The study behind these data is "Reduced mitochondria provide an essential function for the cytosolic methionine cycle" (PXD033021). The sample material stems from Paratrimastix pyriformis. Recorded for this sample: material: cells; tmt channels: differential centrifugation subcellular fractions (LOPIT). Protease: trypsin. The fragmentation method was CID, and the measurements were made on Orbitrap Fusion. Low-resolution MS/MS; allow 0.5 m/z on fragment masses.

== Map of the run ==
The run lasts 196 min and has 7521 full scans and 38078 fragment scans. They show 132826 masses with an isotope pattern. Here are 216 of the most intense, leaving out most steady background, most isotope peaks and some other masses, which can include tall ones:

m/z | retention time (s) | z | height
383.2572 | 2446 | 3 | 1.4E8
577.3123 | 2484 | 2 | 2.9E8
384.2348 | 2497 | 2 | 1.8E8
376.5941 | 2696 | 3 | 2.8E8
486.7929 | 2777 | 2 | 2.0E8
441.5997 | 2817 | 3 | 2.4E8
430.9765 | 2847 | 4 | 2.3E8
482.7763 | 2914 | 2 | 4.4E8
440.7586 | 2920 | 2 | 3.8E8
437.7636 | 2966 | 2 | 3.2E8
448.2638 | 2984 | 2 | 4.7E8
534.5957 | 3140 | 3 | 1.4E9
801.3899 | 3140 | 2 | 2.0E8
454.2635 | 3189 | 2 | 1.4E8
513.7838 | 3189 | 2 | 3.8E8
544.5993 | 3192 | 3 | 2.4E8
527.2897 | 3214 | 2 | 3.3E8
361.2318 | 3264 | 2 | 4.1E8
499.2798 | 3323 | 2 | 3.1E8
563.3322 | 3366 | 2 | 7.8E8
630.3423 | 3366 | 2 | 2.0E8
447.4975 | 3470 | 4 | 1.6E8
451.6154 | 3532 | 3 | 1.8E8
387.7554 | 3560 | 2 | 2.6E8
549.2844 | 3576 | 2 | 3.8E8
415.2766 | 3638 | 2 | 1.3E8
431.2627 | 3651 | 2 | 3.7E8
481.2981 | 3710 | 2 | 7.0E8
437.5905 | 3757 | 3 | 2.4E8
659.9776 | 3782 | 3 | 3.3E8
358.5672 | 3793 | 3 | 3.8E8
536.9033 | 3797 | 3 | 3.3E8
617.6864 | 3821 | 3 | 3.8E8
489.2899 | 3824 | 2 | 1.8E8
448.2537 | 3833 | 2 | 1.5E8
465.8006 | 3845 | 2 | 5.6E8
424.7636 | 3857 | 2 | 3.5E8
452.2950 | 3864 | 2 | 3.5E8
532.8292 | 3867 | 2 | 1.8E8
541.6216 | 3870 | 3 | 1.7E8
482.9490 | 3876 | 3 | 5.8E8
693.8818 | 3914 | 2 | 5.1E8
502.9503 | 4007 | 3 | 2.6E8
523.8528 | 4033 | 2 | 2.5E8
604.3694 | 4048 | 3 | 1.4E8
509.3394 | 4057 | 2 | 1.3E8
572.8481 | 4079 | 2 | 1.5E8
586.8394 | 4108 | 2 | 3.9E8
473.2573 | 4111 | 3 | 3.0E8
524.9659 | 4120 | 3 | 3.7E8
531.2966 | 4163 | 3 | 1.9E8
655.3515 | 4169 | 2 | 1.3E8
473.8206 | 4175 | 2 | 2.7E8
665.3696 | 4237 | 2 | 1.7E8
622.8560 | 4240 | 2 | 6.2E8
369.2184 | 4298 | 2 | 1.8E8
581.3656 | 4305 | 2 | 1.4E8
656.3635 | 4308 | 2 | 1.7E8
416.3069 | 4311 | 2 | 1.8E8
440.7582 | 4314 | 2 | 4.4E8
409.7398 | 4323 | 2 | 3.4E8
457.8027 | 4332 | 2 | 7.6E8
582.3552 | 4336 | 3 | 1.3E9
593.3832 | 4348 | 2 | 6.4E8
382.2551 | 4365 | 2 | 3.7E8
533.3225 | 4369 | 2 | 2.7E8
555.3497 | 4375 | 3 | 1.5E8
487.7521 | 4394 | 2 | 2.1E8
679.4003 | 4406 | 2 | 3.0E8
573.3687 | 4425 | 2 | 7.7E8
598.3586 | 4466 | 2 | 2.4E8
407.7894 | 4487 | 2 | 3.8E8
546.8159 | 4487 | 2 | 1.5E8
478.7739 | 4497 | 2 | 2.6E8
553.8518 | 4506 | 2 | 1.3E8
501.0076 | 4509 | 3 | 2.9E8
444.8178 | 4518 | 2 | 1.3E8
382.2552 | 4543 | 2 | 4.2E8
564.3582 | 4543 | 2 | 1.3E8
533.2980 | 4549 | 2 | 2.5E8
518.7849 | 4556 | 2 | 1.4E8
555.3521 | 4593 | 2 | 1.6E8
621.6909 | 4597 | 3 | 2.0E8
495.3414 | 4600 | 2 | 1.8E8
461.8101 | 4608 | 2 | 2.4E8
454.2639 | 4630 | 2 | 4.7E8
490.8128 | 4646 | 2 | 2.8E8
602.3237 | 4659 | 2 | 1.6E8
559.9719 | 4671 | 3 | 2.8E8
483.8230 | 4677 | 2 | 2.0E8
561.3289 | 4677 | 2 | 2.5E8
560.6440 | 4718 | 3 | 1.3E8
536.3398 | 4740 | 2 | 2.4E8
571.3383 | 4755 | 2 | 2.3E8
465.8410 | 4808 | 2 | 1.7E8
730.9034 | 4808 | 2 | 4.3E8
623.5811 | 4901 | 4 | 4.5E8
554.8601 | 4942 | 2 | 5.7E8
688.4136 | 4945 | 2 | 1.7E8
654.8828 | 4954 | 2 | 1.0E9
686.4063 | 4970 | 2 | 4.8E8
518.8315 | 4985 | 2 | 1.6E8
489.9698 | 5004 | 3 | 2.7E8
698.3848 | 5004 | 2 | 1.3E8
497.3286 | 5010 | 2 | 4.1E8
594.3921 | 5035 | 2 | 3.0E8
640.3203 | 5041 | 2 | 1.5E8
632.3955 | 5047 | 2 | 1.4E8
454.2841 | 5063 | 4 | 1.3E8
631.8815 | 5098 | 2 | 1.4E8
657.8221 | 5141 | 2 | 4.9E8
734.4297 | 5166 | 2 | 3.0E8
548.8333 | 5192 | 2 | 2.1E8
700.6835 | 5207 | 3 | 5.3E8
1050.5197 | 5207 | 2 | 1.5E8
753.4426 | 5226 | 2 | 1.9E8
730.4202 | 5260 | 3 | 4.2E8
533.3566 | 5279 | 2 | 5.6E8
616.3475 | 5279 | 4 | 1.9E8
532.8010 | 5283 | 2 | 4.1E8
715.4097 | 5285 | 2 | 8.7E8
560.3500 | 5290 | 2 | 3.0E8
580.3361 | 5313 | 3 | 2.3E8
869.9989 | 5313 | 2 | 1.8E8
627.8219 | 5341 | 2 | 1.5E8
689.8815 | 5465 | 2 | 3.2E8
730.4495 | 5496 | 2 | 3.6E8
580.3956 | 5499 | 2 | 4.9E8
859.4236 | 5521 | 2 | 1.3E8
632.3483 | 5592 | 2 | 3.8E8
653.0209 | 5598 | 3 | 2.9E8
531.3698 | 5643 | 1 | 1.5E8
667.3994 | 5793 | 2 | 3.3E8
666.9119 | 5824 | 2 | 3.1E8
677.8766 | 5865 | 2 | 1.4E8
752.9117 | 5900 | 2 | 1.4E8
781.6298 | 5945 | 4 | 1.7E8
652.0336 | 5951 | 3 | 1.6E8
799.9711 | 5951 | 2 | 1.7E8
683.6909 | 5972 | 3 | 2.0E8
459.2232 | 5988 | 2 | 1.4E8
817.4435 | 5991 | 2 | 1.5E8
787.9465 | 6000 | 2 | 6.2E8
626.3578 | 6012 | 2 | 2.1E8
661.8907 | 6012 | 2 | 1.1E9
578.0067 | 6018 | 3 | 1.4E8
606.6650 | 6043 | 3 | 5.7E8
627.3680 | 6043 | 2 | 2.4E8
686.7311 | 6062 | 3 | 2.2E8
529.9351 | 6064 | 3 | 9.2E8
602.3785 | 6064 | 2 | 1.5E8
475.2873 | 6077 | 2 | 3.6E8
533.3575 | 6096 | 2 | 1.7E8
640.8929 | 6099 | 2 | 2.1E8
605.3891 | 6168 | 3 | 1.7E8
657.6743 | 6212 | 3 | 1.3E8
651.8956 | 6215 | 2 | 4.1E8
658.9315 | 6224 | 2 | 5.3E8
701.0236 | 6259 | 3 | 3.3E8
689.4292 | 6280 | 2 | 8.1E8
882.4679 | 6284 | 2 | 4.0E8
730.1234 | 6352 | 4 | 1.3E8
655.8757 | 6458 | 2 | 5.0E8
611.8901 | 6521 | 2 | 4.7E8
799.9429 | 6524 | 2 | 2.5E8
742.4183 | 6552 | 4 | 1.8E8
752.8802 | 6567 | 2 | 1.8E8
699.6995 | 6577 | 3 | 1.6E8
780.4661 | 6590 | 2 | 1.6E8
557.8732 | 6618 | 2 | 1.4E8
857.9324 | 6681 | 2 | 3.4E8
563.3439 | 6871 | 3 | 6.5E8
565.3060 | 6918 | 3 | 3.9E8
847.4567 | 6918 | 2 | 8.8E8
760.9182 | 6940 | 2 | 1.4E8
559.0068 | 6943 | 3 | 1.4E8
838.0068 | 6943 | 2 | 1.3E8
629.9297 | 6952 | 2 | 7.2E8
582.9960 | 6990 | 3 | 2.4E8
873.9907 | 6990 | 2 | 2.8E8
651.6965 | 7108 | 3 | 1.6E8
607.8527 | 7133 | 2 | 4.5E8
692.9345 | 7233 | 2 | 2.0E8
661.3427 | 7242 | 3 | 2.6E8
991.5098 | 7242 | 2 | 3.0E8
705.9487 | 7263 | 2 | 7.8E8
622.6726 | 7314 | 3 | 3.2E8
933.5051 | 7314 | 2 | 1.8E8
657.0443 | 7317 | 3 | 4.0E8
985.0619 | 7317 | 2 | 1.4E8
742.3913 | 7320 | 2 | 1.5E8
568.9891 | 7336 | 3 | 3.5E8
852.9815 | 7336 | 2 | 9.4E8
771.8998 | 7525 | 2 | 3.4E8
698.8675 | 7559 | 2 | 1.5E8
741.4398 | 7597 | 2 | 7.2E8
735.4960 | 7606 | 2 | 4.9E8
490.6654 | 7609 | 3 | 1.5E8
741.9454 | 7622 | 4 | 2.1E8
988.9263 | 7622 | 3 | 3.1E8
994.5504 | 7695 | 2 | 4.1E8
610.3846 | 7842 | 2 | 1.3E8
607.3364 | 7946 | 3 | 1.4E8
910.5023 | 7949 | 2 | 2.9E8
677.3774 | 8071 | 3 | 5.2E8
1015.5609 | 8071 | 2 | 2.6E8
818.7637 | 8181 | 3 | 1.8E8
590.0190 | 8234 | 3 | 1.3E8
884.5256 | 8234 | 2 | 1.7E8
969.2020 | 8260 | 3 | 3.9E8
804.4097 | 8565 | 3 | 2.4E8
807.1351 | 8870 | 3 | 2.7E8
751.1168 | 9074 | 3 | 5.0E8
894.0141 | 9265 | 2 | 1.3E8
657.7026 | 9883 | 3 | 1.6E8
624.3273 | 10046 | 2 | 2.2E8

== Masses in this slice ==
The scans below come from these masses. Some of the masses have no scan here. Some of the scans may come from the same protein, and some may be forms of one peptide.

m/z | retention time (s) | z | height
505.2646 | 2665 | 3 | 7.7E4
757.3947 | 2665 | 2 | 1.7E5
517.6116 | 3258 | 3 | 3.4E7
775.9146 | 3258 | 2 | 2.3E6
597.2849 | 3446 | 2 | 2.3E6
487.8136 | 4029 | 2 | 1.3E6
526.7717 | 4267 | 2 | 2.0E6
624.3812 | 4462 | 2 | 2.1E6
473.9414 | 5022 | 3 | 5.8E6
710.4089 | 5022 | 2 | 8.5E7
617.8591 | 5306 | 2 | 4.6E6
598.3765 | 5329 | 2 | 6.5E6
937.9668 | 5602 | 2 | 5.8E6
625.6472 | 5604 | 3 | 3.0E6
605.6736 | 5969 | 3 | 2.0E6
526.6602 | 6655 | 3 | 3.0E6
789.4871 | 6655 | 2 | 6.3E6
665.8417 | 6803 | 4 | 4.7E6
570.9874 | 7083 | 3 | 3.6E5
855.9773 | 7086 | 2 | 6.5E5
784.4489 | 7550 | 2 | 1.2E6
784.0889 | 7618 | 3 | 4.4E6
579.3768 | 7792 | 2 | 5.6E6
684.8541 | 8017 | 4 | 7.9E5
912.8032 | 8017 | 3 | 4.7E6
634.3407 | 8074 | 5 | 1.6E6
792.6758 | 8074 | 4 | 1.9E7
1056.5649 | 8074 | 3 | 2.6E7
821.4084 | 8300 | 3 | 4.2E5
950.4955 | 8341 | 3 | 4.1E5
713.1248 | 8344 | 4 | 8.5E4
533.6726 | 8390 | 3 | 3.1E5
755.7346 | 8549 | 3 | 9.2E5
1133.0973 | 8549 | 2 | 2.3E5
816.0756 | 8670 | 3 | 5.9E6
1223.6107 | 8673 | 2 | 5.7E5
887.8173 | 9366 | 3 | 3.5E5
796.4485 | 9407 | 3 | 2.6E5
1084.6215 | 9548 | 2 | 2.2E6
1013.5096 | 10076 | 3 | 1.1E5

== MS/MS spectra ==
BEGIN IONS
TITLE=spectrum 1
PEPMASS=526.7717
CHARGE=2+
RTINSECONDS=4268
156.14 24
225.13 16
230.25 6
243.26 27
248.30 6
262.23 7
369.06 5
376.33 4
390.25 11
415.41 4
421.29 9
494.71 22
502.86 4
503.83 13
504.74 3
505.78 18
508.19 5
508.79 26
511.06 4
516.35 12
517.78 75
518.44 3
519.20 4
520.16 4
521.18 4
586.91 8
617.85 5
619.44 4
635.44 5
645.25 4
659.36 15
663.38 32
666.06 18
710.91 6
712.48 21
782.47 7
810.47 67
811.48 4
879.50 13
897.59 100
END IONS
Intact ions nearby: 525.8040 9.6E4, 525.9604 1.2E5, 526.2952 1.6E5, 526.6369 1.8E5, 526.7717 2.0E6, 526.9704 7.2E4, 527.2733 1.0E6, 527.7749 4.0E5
Peaks accounted for: y1 = 156.14, y2 = 243.26, y3 = 390.25, b2 = 415.41, b3 = 516.35, b4 = 663.38, b5 = 810.47, b6 = 897.59, y2-H2O = 225.13, y4-H2O = 519.20, b6-H2O = 879.50, a4 = 635.44, a5 = 782.47, precursor-H2O²⁺ = 517.78, b5 isotope = 811.48
Best candidate: (tmt)-GQTFFSH (98%)
Protein: Nudix hydrolase domain-containing protein (PAPYR_6204, A0ABQ8UFN4)

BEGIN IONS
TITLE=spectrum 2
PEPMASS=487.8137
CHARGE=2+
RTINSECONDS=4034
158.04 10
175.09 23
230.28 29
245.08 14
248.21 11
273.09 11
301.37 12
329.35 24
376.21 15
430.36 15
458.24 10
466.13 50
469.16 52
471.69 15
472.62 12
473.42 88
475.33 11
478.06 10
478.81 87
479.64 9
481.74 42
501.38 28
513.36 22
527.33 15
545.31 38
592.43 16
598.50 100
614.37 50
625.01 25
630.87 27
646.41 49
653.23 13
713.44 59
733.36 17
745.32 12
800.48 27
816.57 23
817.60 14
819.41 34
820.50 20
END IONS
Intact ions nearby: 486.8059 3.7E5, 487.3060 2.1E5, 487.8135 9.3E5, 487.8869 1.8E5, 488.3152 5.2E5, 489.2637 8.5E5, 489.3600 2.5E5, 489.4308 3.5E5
Peaks accounted for: y1 = 175.09, y5 = 545.31, y5²⁺ = 273.09, y6 = 646.41, b1 = 329.35, b2 = 430.36, b3 = 501.38, b4 = 614.37, b5 = 713.44, b6 = 800.48, y1-NH3 = 158.04, y2-NH3 = 245.08, y5-H2O = 527.33, a3 = 473.42, precursor-H2O²⁺ = 478.81
Best candidate: (tmt)-VTAIVSR (90%)
Protein: Uncharacterized protein (PAPYR_5932, A0ABQ8UHV0)

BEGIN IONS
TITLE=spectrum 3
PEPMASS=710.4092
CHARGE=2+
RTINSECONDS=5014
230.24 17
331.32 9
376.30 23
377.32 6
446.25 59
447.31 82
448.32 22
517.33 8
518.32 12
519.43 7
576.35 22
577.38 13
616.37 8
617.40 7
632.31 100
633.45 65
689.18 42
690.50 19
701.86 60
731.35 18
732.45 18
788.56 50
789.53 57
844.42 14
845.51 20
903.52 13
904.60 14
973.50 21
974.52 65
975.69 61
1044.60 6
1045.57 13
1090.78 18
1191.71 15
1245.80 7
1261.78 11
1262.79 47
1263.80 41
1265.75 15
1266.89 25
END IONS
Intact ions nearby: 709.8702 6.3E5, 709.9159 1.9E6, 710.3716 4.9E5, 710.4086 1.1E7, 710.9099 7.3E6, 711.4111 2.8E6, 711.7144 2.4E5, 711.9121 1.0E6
Peaks accounted for: y1 = 376.30, y2 = 447.31, y3 = 576.35, y5 = 788.56, y6 = 903.52, y7 = 974.52, b1 = 331.32, b2 = 446.25, b3 = 517.33, b4 = 632.31, b5 = 731.35, b6 = 844.42, b7 = 973.50, b8 = 1044.60, precursor-H2O²⁺ = 701.86, y1 isotope = 377.32, y2 isotope = 448.32
Best candidate: (tmt)-TDADVLEAK(tmt) (99%)
Protein: Dolichyl-diphosphooligosaccharide--protein glycosyltransferase subunit 1 (PAPYR_1777, A0ABQ8UTC9)

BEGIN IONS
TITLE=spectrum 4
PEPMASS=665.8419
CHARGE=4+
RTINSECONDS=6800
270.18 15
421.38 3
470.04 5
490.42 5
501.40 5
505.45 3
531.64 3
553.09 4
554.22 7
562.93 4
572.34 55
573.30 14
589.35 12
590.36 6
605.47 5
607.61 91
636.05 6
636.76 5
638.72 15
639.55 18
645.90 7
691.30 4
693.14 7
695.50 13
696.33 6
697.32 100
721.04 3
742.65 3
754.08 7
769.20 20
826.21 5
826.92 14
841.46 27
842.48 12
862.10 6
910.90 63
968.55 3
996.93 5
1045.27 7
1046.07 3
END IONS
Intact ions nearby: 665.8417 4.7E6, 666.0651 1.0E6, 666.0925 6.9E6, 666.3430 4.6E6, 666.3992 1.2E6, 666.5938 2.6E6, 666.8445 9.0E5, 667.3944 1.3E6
Peaks accounted for: y9²⁺ = 589.35, y10²⁺ = 638.72, y11²⁺ = 695.50, y12²⁺ = 769.20, y14²⁺ = 862.10, y15²⁺ = 910.90, y15³⁺ = 607.61, y18³⁺ = 697.32, b3 = 501.40, b4 = 572.34, b7 = 841.46, b12²⁺ = 693.14, b13²⁺ = 742.65, b4 isotope = 573.30, b7 isotope = 842.48
Best candidate: (tmt)-VATAPGDPADFLVN(deam)GLEQHHWR (85%) / (tmt)-VATAPGDPADFLVNGLEQ(deam)HHWR (5%)
Same sequence; the site is what is uncertain.
Protein: Nudix hydrolase domain-containing protein (PAPYR_6204, A0ABQ8UFN4)

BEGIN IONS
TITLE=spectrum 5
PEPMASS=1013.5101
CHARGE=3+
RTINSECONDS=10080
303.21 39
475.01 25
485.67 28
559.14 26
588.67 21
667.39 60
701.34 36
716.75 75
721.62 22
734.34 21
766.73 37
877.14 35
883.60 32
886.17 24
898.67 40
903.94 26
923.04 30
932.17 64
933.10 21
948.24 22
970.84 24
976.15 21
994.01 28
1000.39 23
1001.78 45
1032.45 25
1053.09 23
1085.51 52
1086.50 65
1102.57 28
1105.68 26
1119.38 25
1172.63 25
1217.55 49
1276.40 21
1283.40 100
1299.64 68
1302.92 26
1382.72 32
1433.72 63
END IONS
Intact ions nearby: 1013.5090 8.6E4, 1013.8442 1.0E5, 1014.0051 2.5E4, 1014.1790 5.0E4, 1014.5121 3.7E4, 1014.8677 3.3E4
Peaks accounted for: y2 = 303.21, y4 = 475.01, y6 = 701.34, y10 = 1085.51, y18²⁺ = 1032.45, b12²⁺ = 766.73, b14²⁺ = 903.94, b18²⁺ = 1119.38
Best candidate: (tmt)-GPFQSETPFLVVDC(cam)FPDATLIGDQR (90%)
Protein: Nudix hydrolase domain-containing protein (PAPYR_6204, A0ABQ8UFN4)

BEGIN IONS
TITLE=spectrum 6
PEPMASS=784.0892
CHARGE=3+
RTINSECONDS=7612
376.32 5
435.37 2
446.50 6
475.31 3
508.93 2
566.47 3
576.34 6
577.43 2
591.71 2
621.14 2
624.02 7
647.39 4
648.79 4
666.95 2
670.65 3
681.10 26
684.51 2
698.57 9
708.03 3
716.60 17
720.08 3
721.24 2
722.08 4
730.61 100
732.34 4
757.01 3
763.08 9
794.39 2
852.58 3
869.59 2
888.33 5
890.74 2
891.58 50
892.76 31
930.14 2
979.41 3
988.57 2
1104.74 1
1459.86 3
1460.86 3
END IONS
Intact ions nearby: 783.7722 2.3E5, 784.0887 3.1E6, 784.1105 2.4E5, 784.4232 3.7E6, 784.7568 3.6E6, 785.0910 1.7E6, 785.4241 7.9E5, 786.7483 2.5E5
Peaks accounted for: y1 = 376.32, y2 = 475.31, y3 = 576.34, y4 = 647.39, y5 = 794.39, y6 = 891.58, y6²⁺ = 446.50, b4 = 732.34, b7²⁺ = 566.47, b8²⁺ = 624.02, b9²⁺ = 681.10, b10 = 1459.86, b10²⁺ = 730.61, b12²⁺ = 852.58, y3 isotope = 577.43, y6 isotope = 892.76, b10 isotope = 1460.86
Best candidate: (tmt)-ELM(ox)IHFDDNVPFATVK(tmt) (99%)
Protein: Dolichyl-diphosphooligosaccharide--protein glycosyltransferase subunit 1 (PAPYR_1777, A0ABQ8UTC9)

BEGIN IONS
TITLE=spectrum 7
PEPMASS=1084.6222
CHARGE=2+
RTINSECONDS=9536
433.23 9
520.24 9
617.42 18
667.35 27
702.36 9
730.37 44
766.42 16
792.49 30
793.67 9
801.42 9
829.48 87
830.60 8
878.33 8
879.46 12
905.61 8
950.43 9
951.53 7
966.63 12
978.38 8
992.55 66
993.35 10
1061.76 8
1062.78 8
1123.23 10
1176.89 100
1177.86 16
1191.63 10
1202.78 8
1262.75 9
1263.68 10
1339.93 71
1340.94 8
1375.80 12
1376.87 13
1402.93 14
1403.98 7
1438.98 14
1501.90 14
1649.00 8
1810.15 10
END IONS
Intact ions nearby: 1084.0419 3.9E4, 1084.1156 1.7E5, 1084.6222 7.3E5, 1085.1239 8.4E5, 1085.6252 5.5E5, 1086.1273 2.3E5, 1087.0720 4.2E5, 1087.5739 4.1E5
Peaks accounted for: y2 = 433.23, y3 = 520.24, y4 = 667.35, y5 = 766.42, y6 = 879.46, y7 = 966.63, y9 = 1176.89, y10 = 1339.93, y11 = 1438.98, y15 = 1810.15, y15²⁺ = 905.61, b4 = 617.42, b5 = 730.37, b6 = 829.48, b7 = 992.55, b9 = 1202.78, b11 = 1402.93, b12 = 1501.90, y8-NH3 = 1062.78, a5 = 702.36, a6 = 801.42, y8-H2O or a8 = 1061.76, b6 isotope = 830.60, b7 isotope = 993.35, y9 isotope = 1177.86, y10 isotope = 1340.94, b11 isotope = 1403.98
Best candidate: (tmt)-EGSNLVYPLSLVFSGK(tmt) (99%)
Protein: Nudix hydrolase domain-containing protein (PAPYR_6204, A0ABQ8UFN4)

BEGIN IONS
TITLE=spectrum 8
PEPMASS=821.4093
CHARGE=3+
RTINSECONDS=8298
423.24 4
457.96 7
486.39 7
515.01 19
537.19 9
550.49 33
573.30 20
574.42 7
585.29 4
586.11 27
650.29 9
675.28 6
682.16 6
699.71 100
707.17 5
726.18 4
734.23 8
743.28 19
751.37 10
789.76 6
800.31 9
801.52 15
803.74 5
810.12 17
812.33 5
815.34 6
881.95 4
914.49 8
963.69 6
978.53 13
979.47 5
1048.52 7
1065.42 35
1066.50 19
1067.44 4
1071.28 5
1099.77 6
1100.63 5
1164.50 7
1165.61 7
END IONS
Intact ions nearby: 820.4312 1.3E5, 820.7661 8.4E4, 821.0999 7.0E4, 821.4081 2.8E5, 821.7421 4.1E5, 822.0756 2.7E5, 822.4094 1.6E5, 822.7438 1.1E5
Peaks accounted for: y3 = 423.24, y4 = 537.19, y6 = 815.34, y7 = 978.53, y8 = 1065.42, y9 = 1164.50, b3 = 573.30, b5 = 801.52, b6 = 914.49, b8²⁺ = 515.01, b9 = 1099.77, b9²⁺ = 550.49, b10²⁺ = 586.11, b11²⁺ = 650.29, b12²⁺ = 699.71, b13²⁺ = 743.28, b15²⁺ = 881.95, b16²⁺ = 963.69, b18²⁺ = 1071.28, b13-H2O²⁺ = 734.23, b3 isotope = 574.42, y7 isotope = 979.47, y8 isotope = 1066.50, b9 isotope = 1100.63
Best candidate: (tmt)-MVIPMLGGAAQVSYDYNTM(ox)R (99%)
Protein: Dolichyl-diphosphooligosaccharide--protein glycosyltransferase subunit 1 (PAPYR_1777, A0ABQ8UTC9)

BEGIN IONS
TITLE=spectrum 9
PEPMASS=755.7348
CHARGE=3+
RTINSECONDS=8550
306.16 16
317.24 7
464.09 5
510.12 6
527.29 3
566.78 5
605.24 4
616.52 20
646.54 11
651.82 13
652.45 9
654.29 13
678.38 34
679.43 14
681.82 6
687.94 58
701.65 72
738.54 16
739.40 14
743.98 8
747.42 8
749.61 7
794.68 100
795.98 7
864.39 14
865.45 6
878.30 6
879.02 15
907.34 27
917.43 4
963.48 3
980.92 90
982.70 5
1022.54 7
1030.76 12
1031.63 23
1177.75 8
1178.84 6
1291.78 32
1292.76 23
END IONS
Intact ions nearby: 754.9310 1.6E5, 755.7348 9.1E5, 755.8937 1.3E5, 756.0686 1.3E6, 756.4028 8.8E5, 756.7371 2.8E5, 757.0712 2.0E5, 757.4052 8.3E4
Peaks accounted for: y2 = 306.16, y6 = 678.38, y8 = 864.39, y9 = 963.48, b3 = 527.29, b9²⁺ = 566.78, b10²⁺ = 616.52, b11²⁺ = 651.82, b12²⁺ = 701.65, b14²⁺ = 794.68, b16²⁺ = 878.30, b17²⁺ = 907.34, b18²⁺ = 980.92, y18-H2O²⁺ = 917.43, y6 isotope = 679.43, y8 isotope = 865.45
Best candidate: (tmt)-LALPEGAHNVAVDAPAGFTW (99%)
Protein: Dolichyl-diphosphooligosaccharide--protein glycosyltransferase subunit 1 (PAPYR_1777, A0ABQ8UTC9)

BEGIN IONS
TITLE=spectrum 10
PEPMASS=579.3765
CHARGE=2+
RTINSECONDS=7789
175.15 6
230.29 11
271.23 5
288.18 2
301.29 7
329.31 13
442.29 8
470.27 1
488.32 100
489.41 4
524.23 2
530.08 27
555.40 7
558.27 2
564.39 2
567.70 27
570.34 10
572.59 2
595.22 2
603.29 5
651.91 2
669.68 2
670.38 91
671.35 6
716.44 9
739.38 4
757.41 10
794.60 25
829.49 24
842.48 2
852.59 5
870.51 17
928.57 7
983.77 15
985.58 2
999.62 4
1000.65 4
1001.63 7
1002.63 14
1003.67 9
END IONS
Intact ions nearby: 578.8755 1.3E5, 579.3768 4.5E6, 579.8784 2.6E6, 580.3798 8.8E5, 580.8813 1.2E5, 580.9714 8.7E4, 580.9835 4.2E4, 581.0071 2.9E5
Peaks accounted for: y1 = 175.15, y2 = 288.18, y4 = 488.32, y5 = 603.29, y6 = 716.44, y7 = 829.49, b1 = 329.31, b2 = 442.29, b3 = 555.40, b4 = 670.38, b5 = 757.41, b6 = 870.51, b7 = 983.77, y2-NH3 = 271.23, y4-H2O = 470.27, b5-H2O = 739.38, b6-H2O = 852.59, a1 = 301.29, precursor-H2O²⁺ = 570.34, y4 isotope = 489.41, b4 isotope = 671.35
Best candidate: (tmt)-VLLDSILR (99%)
Protein: Nudix hydrolase domain-containing protein (PAPYR_6204, A0ABQ8UFN4)

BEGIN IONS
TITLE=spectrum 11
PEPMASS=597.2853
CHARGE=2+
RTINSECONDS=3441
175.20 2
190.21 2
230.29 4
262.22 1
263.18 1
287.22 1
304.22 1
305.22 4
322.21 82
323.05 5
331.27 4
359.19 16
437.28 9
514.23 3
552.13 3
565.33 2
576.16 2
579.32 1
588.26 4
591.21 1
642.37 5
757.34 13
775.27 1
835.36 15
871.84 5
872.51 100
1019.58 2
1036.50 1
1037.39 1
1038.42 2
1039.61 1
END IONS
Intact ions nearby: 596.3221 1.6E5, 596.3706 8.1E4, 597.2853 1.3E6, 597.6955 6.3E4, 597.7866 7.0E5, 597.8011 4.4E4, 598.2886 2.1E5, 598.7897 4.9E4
Peaks accounted for: y1 = 175.20, y2 = 322.21, y3 = 437.28, y4 = 552.13, y7 = 835.36, b1 = 359.19, b4 = 642.37, b5 = 757.34, b6 = 872.51, b7 = 1019.58, y2-H2O = 304.22, y2-NH3 = 305.22, a1 = 331.27, precursor-H2O²⁺ = 588.26
Best candidate: (tmt)-EPGEDDFR (90%)
Protein: Nudix hydrolase domain-containing protein (PAPYR_6204, A0ABQ8UFN4)

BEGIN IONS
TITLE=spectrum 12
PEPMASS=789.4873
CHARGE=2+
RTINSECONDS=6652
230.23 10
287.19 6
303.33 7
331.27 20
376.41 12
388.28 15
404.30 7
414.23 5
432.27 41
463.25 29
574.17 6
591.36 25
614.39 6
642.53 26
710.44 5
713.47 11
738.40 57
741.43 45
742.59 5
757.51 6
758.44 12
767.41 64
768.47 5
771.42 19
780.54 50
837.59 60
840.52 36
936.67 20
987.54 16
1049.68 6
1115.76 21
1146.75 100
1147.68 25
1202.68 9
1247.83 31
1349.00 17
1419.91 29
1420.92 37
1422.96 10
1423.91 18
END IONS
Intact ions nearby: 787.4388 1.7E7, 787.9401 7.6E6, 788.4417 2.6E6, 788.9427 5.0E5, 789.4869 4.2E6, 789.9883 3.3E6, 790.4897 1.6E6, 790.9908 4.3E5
Peaks accounted for: y1 = 376.41, y2 = 463.25, y3 = 591.36, y4 = 738.40, y5 = 837.59, y6 = 936.67, y7 = 1049.68, y8 = 1146.75, y9 = 1247.83, b1 = 331.27, b2 = 432.27, b4 = 642.53, b5 = 741.43, b6 = 840.52, b7 = 987.54, b8 = 1115.76, b9 = 1202.68, b2-H2O = 414.23, a1 = 303.33, a2 = 404.30, a4 = 614.39, a5 = 713.47, precursor-H2O²⁺ = 780.54, b5 isotope = 742.59, y8 isotope = 1147.68
Best candidate: (tmt)-TTPLVVFQSK(tmt) (99%)
Protein: Dolichyl-diphosphooligosaccharide--protein glycosyltransferase subunit 1 (PAPYR_1777, A0ABQ8UTC9)

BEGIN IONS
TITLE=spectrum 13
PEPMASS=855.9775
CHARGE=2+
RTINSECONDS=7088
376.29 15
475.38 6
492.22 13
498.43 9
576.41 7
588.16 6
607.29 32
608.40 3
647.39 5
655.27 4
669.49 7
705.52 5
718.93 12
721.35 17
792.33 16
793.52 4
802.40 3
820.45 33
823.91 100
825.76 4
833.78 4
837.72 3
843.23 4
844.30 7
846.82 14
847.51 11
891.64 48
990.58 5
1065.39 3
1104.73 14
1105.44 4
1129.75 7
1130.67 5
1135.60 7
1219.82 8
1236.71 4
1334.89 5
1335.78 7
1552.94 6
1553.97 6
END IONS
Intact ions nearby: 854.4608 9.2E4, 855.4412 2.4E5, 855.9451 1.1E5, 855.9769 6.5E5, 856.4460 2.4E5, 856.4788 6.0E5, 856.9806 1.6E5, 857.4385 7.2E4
Relative to scan 6, this peptide measures about 639.31 Da lighter. The peaks in common include scan 6's y1, y2, y3, y4 and y6. Shifted by that mass: scan 6's b10 to 820.45 (b5 here).
Peaks accounted for: y1 = 376.29, y2 = 475.38, y3 = 576.41, y4 = 647.39, y6 = 891.64, y7 = 990.58, y8 = 1104.73, y9 = 1219.82, y10 = 1334.89, b2 = 492.22, b3 = 607.29, b4 = 721.35, b5 = 820.45, b8 = 1135.60, b9 = 1236.71, b10 = 1335.78, b5-H2O = 802.40, precursor-H2O²⁺ = 846.82, b3 isotope = 608.40
Best candidate: (tmt)-FDDNVPFATVK(tmt) (99%)
Protein: Dolichyl-diphosphooligosaccharide--protein glycosyltransferase subunit 1 (PAPYR_1777, A0ABQ8UTC9)

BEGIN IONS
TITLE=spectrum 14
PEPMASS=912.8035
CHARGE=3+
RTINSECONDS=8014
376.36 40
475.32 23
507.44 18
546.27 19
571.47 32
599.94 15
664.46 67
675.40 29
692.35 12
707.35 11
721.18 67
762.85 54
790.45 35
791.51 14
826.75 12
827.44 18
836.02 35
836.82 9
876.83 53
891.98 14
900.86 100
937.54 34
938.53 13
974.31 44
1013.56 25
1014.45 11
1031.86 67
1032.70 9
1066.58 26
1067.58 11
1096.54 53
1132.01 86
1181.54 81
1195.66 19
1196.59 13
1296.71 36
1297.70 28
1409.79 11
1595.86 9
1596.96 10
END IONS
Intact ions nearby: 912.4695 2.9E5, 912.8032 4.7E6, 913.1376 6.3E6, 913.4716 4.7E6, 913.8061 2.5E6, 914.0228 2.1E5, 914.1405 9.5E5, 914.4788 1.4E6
Peaks accounted for: y1 = 376.36, y2 = 475.32, y4 = 675.40, y5 = 790.45, y6 = 937.54, y7 = 1066.58, y8 = 1195.66, y9 = 1296.71, y10 = 1409.79, y12 = 1595.86, b3 = 692.35, b6 = 1013.56, b6²⁺ = 507.44, b7²⁺ = 571.47, b8²⁺ = 599.94, b10²⁺ = 721.18, b12²⁺ = 836.02, b13²⁺ = 900.86, b14²⁺ = 974.31, b15²⁺ = 1031.86, b17²⁺ = 1132.01, b18²⁺ = 1181.54, y3 or b2-NH3 = 546.27, b9²⁺ or a3 = 664.46, y5 isotope = 791.51, y6 isotope = 938.53, b6 isotope = 1014.45, y7 isotope = 1067.58, y8 isotope = 1196.59, y9 isotope = 1297.70, y12 isotope = 1596.96
Best candidate: (tmt)-WFEAIHQGEITEEFDEAVK(tmt) (99%)
Protein: Nudix hydrolase domain-containing protein (PAPYR_6204, A0ABQ8UFN4)

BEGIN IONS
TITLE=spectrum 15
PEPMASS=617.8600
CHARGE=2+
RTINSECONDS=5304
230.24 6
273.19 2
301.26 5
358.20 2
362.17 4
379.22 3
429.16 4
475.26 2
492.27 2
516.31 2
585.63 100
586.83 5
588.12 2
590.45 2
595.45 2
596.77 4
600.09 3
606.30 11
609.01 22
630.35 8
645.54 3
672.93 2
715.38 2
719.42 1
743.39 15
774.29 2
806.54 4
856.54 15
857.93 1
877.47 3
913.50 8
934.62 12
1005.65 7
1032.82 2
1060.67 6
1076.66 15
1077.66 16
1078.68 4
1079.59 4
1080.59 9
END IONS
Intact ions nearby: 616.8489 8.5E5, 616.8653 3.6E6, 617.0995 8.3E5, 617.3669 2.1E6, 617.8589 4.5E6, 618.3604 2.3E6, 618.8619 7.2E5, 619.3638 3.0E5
Peaks accounted for: y3 = 379.22, y4 = 492.27, y7 = 806.54, y8 = 877.47, y9 = 934.62, b1 = 301.26, b2 = 358.20, b3 = 429.16, b4 = 516.31, b5 = 630.35, b6 = 743.39, b7 = 856.54, b8 = 913.50, b9 = 1060.67, y3-NH3 = 362.17, y4-NH3 = 475.26, a1 = 273.19, precursor-H2O²⁺ = 609.01
Best candidate: (tmt)-AGASNLIGFR (99%)
Protein: Dolichyl-diphosphooligosaccharide--protein glycosyltransferase subunit 1 (PAPYR_1777, A0ABQ8UTC9)

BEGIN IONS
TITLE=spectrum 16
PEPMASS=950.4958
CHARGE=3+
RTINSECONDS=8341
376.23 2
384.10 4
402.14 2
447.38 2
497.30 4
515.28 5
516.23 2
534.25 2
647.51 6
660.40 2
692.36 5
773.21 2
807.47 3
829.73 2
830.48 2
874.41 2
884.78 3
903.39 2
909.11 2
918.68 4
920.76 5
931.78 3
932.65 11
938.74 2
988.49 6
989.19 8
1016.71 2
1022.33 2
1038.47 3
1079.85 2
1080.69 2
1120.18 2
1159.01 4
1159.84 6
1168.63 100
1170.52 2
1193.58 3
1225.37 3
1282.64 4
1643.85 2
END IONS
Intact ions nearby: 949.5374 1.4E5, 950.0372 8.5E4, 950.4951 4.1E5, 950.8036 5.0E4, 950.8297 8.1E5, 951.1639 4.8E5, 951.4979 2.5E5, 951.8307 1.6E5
Peaks accounted for: y1 = 376.23, y2 = 447.38, y3 = 534.25, y5 = 692.36, y6 = 807.47, y17²⁺ = 988.49, y22²⁺ = 1282.64, b5 = 402.14, b6 = 515.28, b9 = 874.41, b5-H2O = 384.10, b6-H2O = 497.30, b6 isotope = 516.23
Best candidate: TGGADIPYVLGGC(cam)GLVHYVIDGTSAK(tmt) (99%)
Protein: Nudix hydrolase domain-containing protein (PAPYR_6204, A0ABQ8UFN4)

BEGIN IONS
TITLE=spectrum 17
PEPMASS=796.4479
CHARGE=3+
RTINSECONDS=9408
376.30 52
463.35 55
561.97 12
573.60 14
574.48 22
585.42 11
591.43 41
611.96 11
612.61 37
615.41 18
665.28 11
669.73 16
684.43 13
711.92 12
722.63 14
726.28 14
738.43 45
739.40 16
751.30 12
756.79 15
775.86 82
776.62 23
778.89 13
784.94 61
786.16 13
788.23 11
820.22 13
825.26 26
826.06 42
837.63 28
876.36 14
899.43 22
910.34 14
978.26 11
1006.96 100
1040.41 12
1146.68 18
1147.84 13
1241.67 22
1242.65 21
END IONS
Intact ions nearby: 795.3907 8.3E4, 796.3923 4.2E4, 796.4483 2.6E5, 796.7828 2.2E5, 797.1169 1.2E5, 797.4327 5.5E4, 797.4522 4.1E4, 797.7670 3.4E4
Against scan 12, the neutral mass is about 809.36 Da heavier. The peaks in common include scan 12's y1, y2, y3, y4, y5 and y8. Moved by the same mass: that scan's b2 to 1241.67 (b9 here).
Peaks accounted for: y1 = 376.30, y2 = 463.35, y3 = 591.43, y4 = 738.43, y5 = 837.63, y8 = 1146.68, y11²⁺ = 756.79, y12²⁺ = 784.94, b6 = 876.36, b9 = 1241.67, b11²⁺ = 726.28, b12²⁺ = 775.86, b16²⁺ = 1006.96, y9-H2O²⁺ = 615.41, b8-H2O²⁺ = 561.97, b9-H2O²⁺ = 612.61, y14²⁺ or b14²⁺ = 899.43, y4 isotope = 739.40, y8 isotope = 1147.84, b9 isotope = 1242.65
Best candidate: (tmt)-VDFQ(deam)VGYTTPLVVFQSK(tmt) (90%)
Protein: Dolichyl-diphosphooligosaccharide--protein glycosyltransferase subunit 1 (PAPYR_1777, A0ABQ8UTC9)

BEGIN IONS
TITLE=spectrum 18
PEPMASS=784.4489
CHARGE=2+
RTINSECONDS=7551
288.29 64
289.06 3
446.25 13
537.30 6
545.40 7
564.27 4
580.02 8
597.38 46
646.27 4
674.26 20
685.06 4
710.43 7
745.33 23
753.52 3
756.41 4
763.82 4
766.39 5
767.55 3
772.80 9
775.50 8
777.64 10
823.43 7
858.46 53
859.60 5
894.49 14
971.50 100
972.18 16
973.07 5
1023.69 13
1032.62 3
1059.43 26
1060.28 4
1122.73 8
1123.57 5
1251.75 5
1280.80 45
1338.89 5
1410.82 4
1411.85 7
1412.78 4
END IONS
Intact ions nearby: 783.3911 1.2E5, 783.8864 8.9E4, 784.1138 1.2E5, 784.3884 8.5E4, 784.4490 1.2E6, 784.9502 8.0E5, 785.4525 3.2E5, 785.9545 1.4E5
Peaks accounted for: y2 = 288.29, y5 = 597.38, y6 = 710.43, y7 = 823.43, y8 = 894.49, y9 = 1023.69, y10 = 1122.73, y11 = 1251.75, b2 = 446.25, b3 = 545.40, b4 = 674.26, b5 = 745.33, b6 = 858.46, b7 = 971.50, b10 = 1280.80, a4 = 646.27, precursor-H2O²⁺ = 775.50, b6 isotope = 859.60, y10 isotope = 1123.57
Best candidate: (tmt)-SEVEALLPPDLR (99%)
Protein: Histone-lysine n (PAPYR_5604, A0ABQ8UJP2)

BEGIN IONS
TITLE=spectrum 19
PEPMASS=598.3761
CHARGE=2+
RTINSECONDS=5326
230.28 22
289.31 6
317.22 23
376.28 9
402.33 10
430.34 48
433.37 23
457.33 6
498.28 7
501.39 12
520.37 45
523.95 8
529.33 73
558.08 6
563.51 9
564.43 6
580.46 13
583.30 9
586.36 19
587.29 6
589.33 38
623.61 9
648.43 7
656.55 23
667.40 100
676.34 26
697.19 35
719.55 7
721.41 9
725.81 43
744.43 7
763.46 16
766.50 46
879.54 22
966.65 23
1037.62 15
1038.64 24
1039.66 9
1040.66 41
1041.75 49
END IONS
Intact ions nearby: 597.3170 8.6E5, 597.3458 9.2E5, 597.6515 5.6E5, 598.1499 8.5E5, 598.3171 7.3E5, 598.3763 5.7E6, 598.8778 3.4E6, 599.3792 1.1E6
Compared with scan 7, this peptide measures about 972.49 Da lighter. Shared peaks include that scan's y2, y3, y4, y5 and y6. Moved by the same mass: scan 7's b11 to 430.34 (b2 here), b12 to 529.33 (b3 here).
Peaks accounted for: y1 = 376.28, y2 = 433.37, y3 = 520.37, y4 = 667.40, y5 = 766.50, y6 = 879.54, b1 = 317.22, b2 = 430.34, b3 = 529.33, b4 = 676.34, b5 = 763.46, a1 = 289.31, a2 = 402.33, a3 = 501.39, a4 = 648.43, precursor-H2O²⁺ = 589.33
Best candidate: (tmt)-SLVFSGK(tmt) (99%)
Protein: Nudix hydrolase domain-containing protein (PAPYR_6204, A0ABQ8UFN4)

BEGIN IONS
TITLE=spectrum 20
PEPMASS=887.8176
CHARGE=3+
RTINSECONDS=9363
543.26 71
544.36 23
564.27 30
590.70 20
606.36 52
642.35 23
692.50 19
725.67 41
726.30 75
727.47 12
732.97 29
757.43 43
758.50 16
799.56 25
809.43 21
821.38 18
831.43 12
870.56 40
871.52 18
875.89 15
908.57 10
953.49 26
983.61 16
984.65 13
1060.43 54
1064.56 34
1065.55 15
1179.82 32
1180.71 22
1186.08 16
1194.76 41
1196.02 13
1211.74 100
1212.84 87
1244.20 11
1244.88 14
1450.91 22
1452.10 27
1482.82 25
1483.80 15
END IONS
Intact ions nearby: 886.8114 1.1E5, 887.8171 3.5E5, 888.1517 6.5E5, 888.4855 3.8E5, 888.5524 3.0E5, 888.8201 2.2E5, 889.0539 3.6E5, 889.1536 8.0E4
Peaks accounted for: y5 = 543.26, y6 = 642.35, y7 = 757.43, y8 = 870.56, y9 = 983.61, y11 = 1179.82, y11²⁺ = 590.70, y14 = 1450.91, y14²⁺ = 726.30, y15²⁺ = 799.56, b4 = 692.50, b5 = 821.38, b7 = 1064.56, b8 = 1211.74, b8²⁺ = 606.36, b11 = 1482.82, b15²⁺ = 953.49, b17²⁺ = 1060.43, b20²⁺ = 1194.76, b21²⁺ = 1244.20, b11-H2O²⁺ = 732.97, a6 = 908.57, y5 isotope = 544.36, y7 isotope = 758.50, y8 isotope = 871.52, y9 isotope = 984.65, b7 isotope = 1065.55, y11 isotope = 1180.71, b8 isotope = 1212.84, b11 isotope = 1483.80
Best candidate: (tmt)-TTFLEDQFPSSPVILDVPTAVR (90%)
Protein: Uncharacterized protein (PAPYR_6739, A0ABQ8UEJ3)

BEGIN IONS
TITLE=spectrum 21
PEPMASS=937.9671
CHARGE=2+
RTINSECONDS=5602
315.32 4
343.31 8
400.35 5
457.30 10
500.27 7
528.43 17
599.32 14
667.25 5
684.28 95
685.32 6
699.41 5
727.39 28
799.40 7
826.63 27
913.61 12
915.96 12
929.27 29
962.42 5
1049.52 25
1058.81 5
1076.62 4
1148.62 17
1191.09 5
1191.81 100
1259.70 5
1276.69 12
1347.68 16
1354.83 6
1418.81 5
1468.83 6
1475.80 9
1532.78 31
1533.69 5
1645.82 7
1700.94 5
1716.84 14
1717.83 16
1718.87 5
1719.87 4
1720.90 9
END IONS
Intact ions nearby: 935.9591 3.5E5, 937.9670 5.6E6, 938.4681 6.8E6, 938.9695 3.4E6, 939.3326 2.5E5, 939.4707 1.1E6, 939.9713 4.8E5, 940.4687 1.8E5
Peaks accounted for: y5 = 684.28, y6 = 799.40, y7 = 962.42, y8 = 1049.52, y9 = 1148.62, y10 = 1276.69, y11 = 1347.68, y12 = 1418.81, y13 = 1475.80, y14 = 1532.78, b1 = 343.31, b2 = 400.35, b3 = 457.30, b4 = 528.43, b5 = 599.32, b6 = 727.39, b7 = 826.63, b8 = 913.61, b9 = 1076.62, b10 = 1191.81, b11 = 1354.83, b12 = 1468.83, b14 = 1700.94, y5-NH3 = 667.25, y10-NH3 = 1259.70, b9-H2O = 1058.81, a1 = 315.32, a6 = 699.41, precursor-H2O²⁺ = 929.27, y5 isotope = 685.32, y14 isotope = 1533.69
Best candidate: (tmt)-LGGAAQVSYDYNTMR (99%)
Protein: Dolichyl-diphosphooligosaccharide--protein glycosyltransferase subunit 1 (PAPYR_1777, A0ABQ8UTC9)

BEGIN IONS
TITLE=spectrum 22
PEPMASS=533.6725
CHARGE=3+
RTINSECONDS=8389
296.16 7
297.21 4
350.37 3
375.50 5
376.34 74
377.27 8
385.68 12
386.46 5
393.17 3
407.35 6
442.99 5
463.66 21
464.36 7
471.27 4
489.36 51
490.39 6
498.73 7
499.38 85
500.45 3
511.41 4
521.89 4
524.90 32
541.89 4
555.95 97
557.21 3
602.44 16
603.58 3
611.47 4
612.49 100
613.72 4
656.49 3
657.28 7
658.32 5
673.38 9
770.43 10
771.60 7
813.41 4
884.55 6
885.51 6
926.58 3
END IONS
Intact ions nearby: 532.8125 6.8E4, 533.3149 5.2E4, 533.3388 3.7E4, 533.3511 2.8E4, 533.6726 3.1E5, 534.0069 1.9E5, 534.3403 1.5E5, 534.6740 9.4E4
Peaks accounted for: y1 = 376.34, y2 = 489.36, y3 = 602.44, y4 = 673.38, b5 = 813.41, b5²⁺ = 407.35, b6 = 926.58, b6²⁺ = 463.66, b7²⁺ = 499.38, b8²⁺ = 555.95, b9²⁺ = 612.49, y4-NH3 = 656.49, y5-NH3²⁺ = 385.68, y1 isotope = 377.27, y2 isotope = 490.39, y3 isotope = 603.58
Best candidate: (tmt)-HFDALLALLK(tmt) (90%)
Protein: Condensin-2 complex subunit G2 (PAPYR_7994, A0ABQ8UIQ1)

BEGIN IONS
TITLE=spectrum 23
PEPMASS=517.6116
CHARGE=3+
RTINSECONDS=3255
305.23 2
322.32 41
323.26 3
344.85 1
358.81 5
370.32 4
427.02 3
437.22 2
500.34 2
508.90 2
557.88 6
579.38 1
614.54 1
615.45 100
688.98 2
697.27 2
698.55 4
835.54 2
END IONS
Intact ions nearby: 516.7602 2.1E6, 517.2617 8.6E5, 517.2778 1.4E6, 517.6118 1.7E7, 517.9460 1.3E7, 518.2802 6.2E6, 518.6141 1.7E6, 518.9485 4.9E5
Peaks accounted for: y2 = 322.32, y7 = 835.54, b2²⁺ = 358.81, b5²⁺ = 500.34, b6²⁺ = 557.88, b7²⁺ = 615.45, b8²⁺ = 688.98, b2-H2O = 698.55, b4-H2O²⁺ = 427.02
Best candidate: (tmt)-K(tmt)EPGEDDFR (99%)
Protein: Nudix hydrolase domain-containing protein (PAPYR_6204, A0ABQ8UFN4)

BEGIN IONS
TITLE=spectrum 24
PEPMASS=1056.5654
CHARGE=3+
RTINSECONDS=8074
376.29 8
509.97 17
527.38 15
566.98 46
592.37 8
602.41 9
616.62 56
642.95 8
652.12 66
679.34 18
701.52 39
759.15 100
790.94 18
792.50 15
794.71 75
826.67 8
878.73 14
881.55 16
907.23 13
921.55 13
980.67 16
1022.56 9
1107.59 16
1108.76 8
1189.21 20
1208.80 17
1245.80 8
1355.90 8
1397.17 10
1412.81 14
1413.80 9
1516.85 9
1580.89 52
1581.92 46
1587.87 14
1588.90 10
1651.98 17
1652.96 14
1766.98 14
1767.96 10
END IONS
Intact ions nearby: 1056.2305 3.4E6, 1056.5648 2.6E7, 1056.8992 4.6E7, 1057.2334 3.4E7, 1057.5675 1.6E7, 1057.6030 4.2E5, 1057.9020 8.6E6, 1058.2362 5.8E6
Relative to scan 9, this peptide measures about 902.49 Da heavier. The peaks in common include scan 9's b9²⁺, b10²⁺, b11²⁺, b12²⁺, b14²⁺, b16²⁺, b17²⁺ and b18²⁺. Moved by the same mass: that scan's y6 to 1580.89 (y12 here), y8 to 1766.98 (y14 here).
Peaks accounted for: y1 = 376.29, y3 = 592.37, y4 = 679.34, y5 = 792.50, y6 = 921.55, y7 = 1107.59, y9 = 1355.90, y10 = 1412.81, y12 = 1580.89, y12²⁺ = 790.94, y13 = 1651.98, y13²⁺ = 826.67, y14 = 1766.98, b3 = 527.38, b7 = 881.55, b8²⁺ = 509.97, b9²⁺ = 566.98, b10²⁺ = 616.62, b11²⁺ = 652.12, b12²⁺ = 701.52, b13 = 1516.85, b13²⁺ = 759.15, b14 = 1587.87, b14²⁺ = 794.71, b16²⁺ = 878.73, b17²⁺ = 907.23, b18²⁺ = 980.67, b25²⁺ = 1397.17, b11-H2O²⁺ = 642.95, y7 isotope = 1108.76, y10 isotope = 1413.80, y12 isotope = 1581.92, b14 isotope = 1588.90, y13 isotope = 1652.96, y14 isotope = 1767.96
Best candidate: (tmt)-LALPEGAHNVAVDAPAGFTWELSSEK(tmt) (99%)
Protein: Dolichyl-diphosphooligosaccharide--protein glycosyltransferase subunit 1 (PAPYR_1777, A0ABQ8UTC9)

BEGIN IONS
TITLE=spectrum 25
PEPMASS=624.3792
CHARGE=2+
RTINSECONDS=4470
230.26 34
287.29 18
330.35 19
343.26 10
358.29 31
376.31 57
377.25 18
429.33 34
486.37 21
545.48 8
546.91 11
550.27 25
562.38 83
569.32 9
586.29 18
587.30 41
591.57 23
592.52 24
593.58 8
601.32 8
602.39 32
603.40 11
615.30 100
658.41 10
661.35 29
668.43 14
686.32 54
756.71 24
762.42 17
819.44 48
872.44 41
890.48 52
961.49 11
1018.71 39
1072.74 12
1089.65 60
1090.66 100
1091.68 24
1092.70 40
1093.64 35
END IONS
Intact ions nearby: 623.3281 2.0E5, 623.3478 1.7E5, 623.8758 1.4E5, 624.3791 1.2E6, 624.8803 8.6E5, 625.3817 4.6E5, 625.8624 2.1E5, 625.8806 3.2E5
Peaks accounted for: y1 = 376.31, y2 = 562.38, y3 = 661.35, y4 = 762.42, y5 = 819.44, y6 = 890.48, y7 = 961.49, b1 = 287.29, b2 = 358.29, b3 = 429.33, b4 = 486.37, b5 = 587.30, b6 = 686.32, b7 = 872.44, b5-H2O = 569.32, b6-H2O = 668.43, a6 = 658.41, precursor-H2O²⁺ = 615.30, y1 isotope = 377.25
Best candidate: (tmt)-GAAGTVWK(tmt) (99%)
Protein: Serine/threonine-protein kinase sepA (PAPYR_5555, A0ABQ8UH66)

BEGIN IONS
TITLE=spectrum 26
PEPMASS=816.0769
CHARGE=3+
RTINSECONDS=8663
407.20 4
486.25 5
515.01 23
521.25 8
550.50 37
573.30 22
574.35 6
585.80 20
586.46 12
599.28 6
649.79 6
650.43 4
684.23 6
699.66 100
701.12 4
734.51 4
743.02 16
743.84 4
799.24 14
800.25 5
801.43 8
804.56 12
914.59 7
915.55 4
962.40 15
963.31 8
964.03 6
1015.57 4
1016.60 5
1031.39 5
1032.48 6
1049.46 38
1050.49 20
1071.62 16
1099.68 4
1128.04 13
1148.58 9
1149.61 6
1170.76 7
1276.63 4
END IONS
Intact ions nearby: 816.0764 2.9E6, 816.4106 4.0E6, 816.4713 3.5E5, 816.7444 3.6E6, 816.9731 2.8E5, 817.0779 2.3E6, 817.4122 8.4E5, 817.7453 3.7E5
Relative to scan 8, the neutral mass is about 16.00 Da lighter. The peaks in common include that scan's b5, b6, b8²⁺, b9, b9²⁺, b10²⁺, b12²⁺ and b13²⁺. Shifted by that mass: that scan's y3 to 407.20, y4 to 521.25, y6 to 799.24, y7 to 962.40, y8 to 1049.46.
Peaks accounted for: y3 = 407.20, y4 = 521.25, y5 = 684.23, y6 = 799.24, y7 = 962.40, y8 = 1049.46, y9 = 1148.58, y10 = 1276.63, b3 = 573.30, b5 = 801.43, b6 = 914.59, b8²⁺ = 515.01, b9 = 1099.68, b9²⁺ = 550.50, b10 = 1170.76, b10²⁺ = 585.80, b11²⁺ = 649.79, b12²⁺ = 699.66, b13²⁺ = 743.02, y8-H2O = 1031.39, y8-NH3 = 1032.48, b19-H2O²⁺ or b19-NH3²⁺ = 1128.04, b3 isotope = 574.35, y6 isotope = 800.25, b6 isotope = 915.55, y7 isotope = 963.31, y8 isotope = 1050.49, y9 isotope = 1149.61
Best candidate: (tmt)-MVIPMLGGAAQVSYDYNTMR (99%)
Protein: Dolichyl-diphosphooligosaccharide--protein glycosyltransferase subunit 1 (PAPYR_1777, A0ABQ8UTC9)

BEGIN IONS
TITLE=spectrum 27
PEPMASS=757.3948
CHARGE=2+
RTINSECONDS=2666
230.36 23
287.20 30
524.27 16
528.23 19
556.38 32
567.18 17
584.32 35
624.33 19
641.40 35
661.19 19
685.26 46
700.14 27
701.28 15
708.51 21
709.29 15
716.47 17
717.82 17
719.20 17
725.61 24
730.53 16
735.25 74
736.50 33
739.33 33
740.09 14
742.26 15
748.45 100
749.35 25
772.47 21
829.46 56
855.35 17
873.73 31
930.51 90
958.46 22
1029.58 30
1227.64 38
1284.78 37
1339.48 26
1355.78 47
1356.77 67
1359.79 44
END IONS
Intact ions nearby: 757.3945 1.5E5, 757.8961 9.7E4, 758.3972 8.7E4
Peaks accounted for: y5 = 584.32, y6 = 641.40, y8 = 829.46, y9 = 958.46, y10 = 1029.58, y12 = 1227.64, b1 = 287.20, b4 = 556.38, b5 = 685.26, b6 = 772.47, b8 = 930.51, y6-NH3 = 624.33, precursor-H2O²⁺ = 748.45
Best candidate: (tmt)-GPTAESTGPPNTR (99%)
Protein: Uncharacterized protein (PAPYR_6739, A0ABQ8UEJ3)

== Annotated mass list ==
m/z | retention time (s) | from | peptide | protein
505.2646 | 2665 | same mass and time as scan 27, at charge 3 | (tmt)-GPTAESTGPPNTR | Uncharacterized protein (A0ABQ8UEJ3)
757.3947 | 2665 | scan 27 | (tmt)-GPTAESTGPPNTR | Uncharacterized protein (A0ABQ8UEJ3)
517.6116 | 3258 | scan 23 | (tmt)-K(tmt)EPGEDDFR | Nudix hydrolase domain-containing protein (A0ABQ8UFN4)
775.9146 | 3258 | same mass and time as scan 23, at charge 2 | (tmt)-K(tmt)EPGEDDFR | Nudix hydrolase domain-containing protein (A0ABQ8UFN4)
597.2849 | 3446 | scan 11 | (tmt)-EPGEDDFR | Nudix hydrolase domain-containing protein (A0ABQ8UFN4)
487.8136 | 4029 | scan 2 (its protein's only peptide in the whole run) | (tmt)-VTAIVSR | Uncharacterized protein (A0ABQ8UHV0) (rests on one peptide)
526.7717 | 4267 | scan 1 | (tmt)-GQTFFSH | Nudix hydrolase domain-containing protein (A0ABQ8UFN4)
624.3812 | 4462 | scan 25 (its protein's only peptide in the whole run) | (tmt)-GAAGTVWK(tmt) | Serine/threonine-protein kinase sepA (A0ABQ8UH66) (rests on one peptide)
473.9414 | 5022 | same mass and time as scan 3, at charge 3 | (tmt)-TDADVLEAK(tmt) | Dolichyl-diphosphooligosaccharide--protein glycosyltransferase subunit 1 (A0ABQ8UTC9)
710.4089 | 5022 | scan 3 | (tmt)-TDADVLEAK(tmt) | Dolichyl-diphosphooligosaccharide--protein glycosyltransferase subunit 1 (A0ABQ8UTC9)
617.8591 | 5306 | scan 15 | (tmt)-AGASNLIGFR | Dolichyl-diphosphooligosaccharide--protein glycosyltransferase subunit 1 (A0ABQ8UTC9)
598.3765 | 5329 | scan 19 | (tmt)-SLVFSGK(tmt) | Nudix hydrolase domain-containing protein (A0ABQ8UFN4)
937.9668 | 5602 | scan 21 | (tmt)-LGGAAQVSYDYNTMR | Dolichyl-diphosphooligosaccharide--protein glycosyltransferase subunit 1 (A0ABQ8UTC9)
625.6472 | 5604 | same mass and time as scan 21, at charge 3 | (tmt)-LGGAAQVSYDYNTMR | Dolichyl-diphosphooligosaccharide--protein glycosyltransferase subunit 1 (A0ABQ8UTC9)
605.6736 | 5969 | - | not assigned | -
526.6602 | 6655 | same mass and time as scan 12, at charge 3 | (tmt)-TTPLVVFQSK(tmt) | Dolichyl-diphosphooligosaccharide--protein glycosyltransferase subunit 1 (A0ABQ8UTC9)
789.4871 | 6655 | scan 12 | (tmt)-TTPLVVFQSK(tmt) | Dolichyl-diphosphooligosaccharide--protein glycosyltransferase subunit 1 (A0ABQ8UTC9)
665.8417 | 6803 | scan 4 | (tmt)-VATAPGDPADFLVN(deam)GLEQHHWR (site uncertain) | Nudix hydrolase domain-containing protein (A0ABQ8UFN4)
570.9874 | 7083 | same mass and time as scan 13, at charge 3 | (tmt)-FDDNVPFATVK(tmt) | Dolichyl-diphosphooligosaccharide--protein glycosyltransferase subunit 1 (A0ABQ8UTC9)
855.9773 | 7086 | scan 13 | (tmt)-FDDNVPFATVK(tmt) | Dolichyl-diphosphooligosaccharide--protein glycosyltransferase subunit 1 (A0ABQ8UTC9)
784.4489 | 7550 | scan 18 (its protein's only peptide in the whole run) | (tmt)-SEVEALLPPDLR | Histone-lysine n (A0ABQ8UJP2) (rests on one peptide)
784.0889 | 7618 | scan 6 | (tmt)-ELM(ox)IHFDDNVPFATVK(tmt) | Dolichyl-diphosphooligosaccharide--protein glycosyltransferase subunit 1 (A0ABQ8UTC9)
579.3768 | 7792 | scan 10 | (tmt)-VLLDSILR | Nudix hydrolase domain-containing protein (A0ABQ8UFN4)
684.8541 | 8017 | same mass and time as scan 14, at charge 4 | (tmt)-WFEAIHQGEITEEFDEAVK(tmt) | Nudix hydrolase domain-containing protein (A0ABQ8UFN4)
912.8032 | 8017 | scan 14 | (tmt)-WFEAIHQGEITEEFDEAVK(tmt) | Nudix hydrolase domain-containing protein (A0ABQ8UFN4)
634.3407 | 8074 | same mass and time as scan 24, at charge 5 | (tmt)-LALPEGAHNVAVDAPAGFTWELSSEK(tmt) | Dolichyl-diphosphooligosaccharide--protein glycosyltransferase subunit 1 (A0ABQ8UTC9)
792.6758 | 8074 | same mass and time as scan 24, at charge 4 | (tmt)-LALPEGAHNVAVDAPAGFTWELSSEK(tmt) | Dolichyl-diphosphooligosaccharide--protein glycosyltransferase subunit 1 (A0ABQ8UTC9)
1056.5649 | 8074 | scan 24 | (tmt)-LALPEGAHNVAVDAPAGFTWELSSEK(tmt) | Dolichyl-diphosphooligosaccharide--protein glycosyltransferase subunit 1 (A0ABQ8UTC9)
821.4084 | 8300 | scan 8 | (tmt)-MVIPMLGGAAQVSYDYNTM(ox)R | Dolichyl-diphosphooligosaccharide--protein glycosyltransferase subunit 1 (A0ABQ8UTC9)
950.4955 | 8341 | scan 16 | TGGADIPYVLGGC(cam)GLVHYVIDGTSAK(tmt) | Nudix hydrolase domain-containing protein (A0ABQ8UFN4)
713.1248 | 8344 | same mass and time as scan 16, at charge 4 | TGGADIPYVLGGC(cam)GLVHYVIDGTSAK(tmt) | Nudix hydrolase domain-containing protein (A0ABQ8UFN4)
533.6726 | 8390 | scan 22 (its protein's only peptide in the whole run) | (tmt)-HFDALLALLK(tmt) | Condensin-2 complex subunit G2 (A0ABQ8UIQ1) (rests on one peptide)
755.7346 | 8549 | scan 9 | (tmt)-LALPEGAHNVAVDAPAGFTW | Dolichyl-diphosphooligosaccharide--protein glycosyltransferase subunit 1 (A0ABQ8UTC9)
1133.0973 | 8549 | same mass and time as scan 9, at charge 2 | (tmt)-LALPEGAHNVAVDAPAGFTW | Dolichyl-diphosphooligosaccharide--protein glycosyltransferase subunit 1 (A0ABQ8UTC9)
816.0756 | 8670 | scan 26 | (tmt)-MVIPMLGGAAQVSYDYNTMR | Dolichyl-diphosphooligosaccharide--protein glycosyltransferase subunit 1 (A0ABQ8UTC9)
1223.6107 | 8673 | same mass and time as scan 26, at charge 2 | (tmt)-MVIPMLGGAAQVSYDYNTMR | Dolichyl-diphosphooligosaccharide--protein glycosyltransferase subunit 1 (A0ABQ8UTC9)
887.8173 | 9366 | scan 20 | (tmt)-TTFLEDQFPSSPVILDVPTAVR | Uncharacterized protein (A0ABQ8UEJ3)
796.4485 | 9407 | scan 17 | (tmt)-VDFQ(deam)VGYTTPLVVFQSK(tmt) | Dolichyl-diphosphooligosaccharide--protein glycosyltransferase subunit 1 (A0ABQ8UTC9)
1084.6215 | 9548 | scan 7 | (tmt)-EGSNLVYPLSLVFSGK(tmt) | Nudix hydrolase domain-containing protein (A0ABQ8UFN4)
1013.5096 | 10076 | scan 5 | (tmt)-GPFQSETPFLVVDC(cam)FPDATLIGDQR | Nudix hydrolase domain-containing protein (A0ABQ8UFN4)

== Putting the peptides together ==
- Scans 1, 4, 5, 7, 10, 11, 14, 16, 19 and 23: 10 peptides of Nudix hydrolase domain-containing protein (PAPYR_6204, A0ABQ8UFN4). These scans cover residues 16-40, 74-80, 83-108, 119-134, 156-163, 228-236, 250-271 and 296-314 of its 369 residues.
- Scans 3, 6, 8, 9, 12, 13, 15, 17, 21, 24 and 26: 10 peptides of Dolichyl-diphosphooligosaccharide--protein glycosyltransferase subunit 1 (PAPYR_1777, A0ABQ8UTC9). These scans cover residues 129-137, 246-261, 361-377, 408-433, 452-471 and 658-667 of its 754 residues.
- Scans 20 and 27: 2 peptides of Uncharacterized protein (PAPYR_6739, A0ABQ8UEJ3). These scans cover residues 245-266 and 533-545 of its 1234 residues.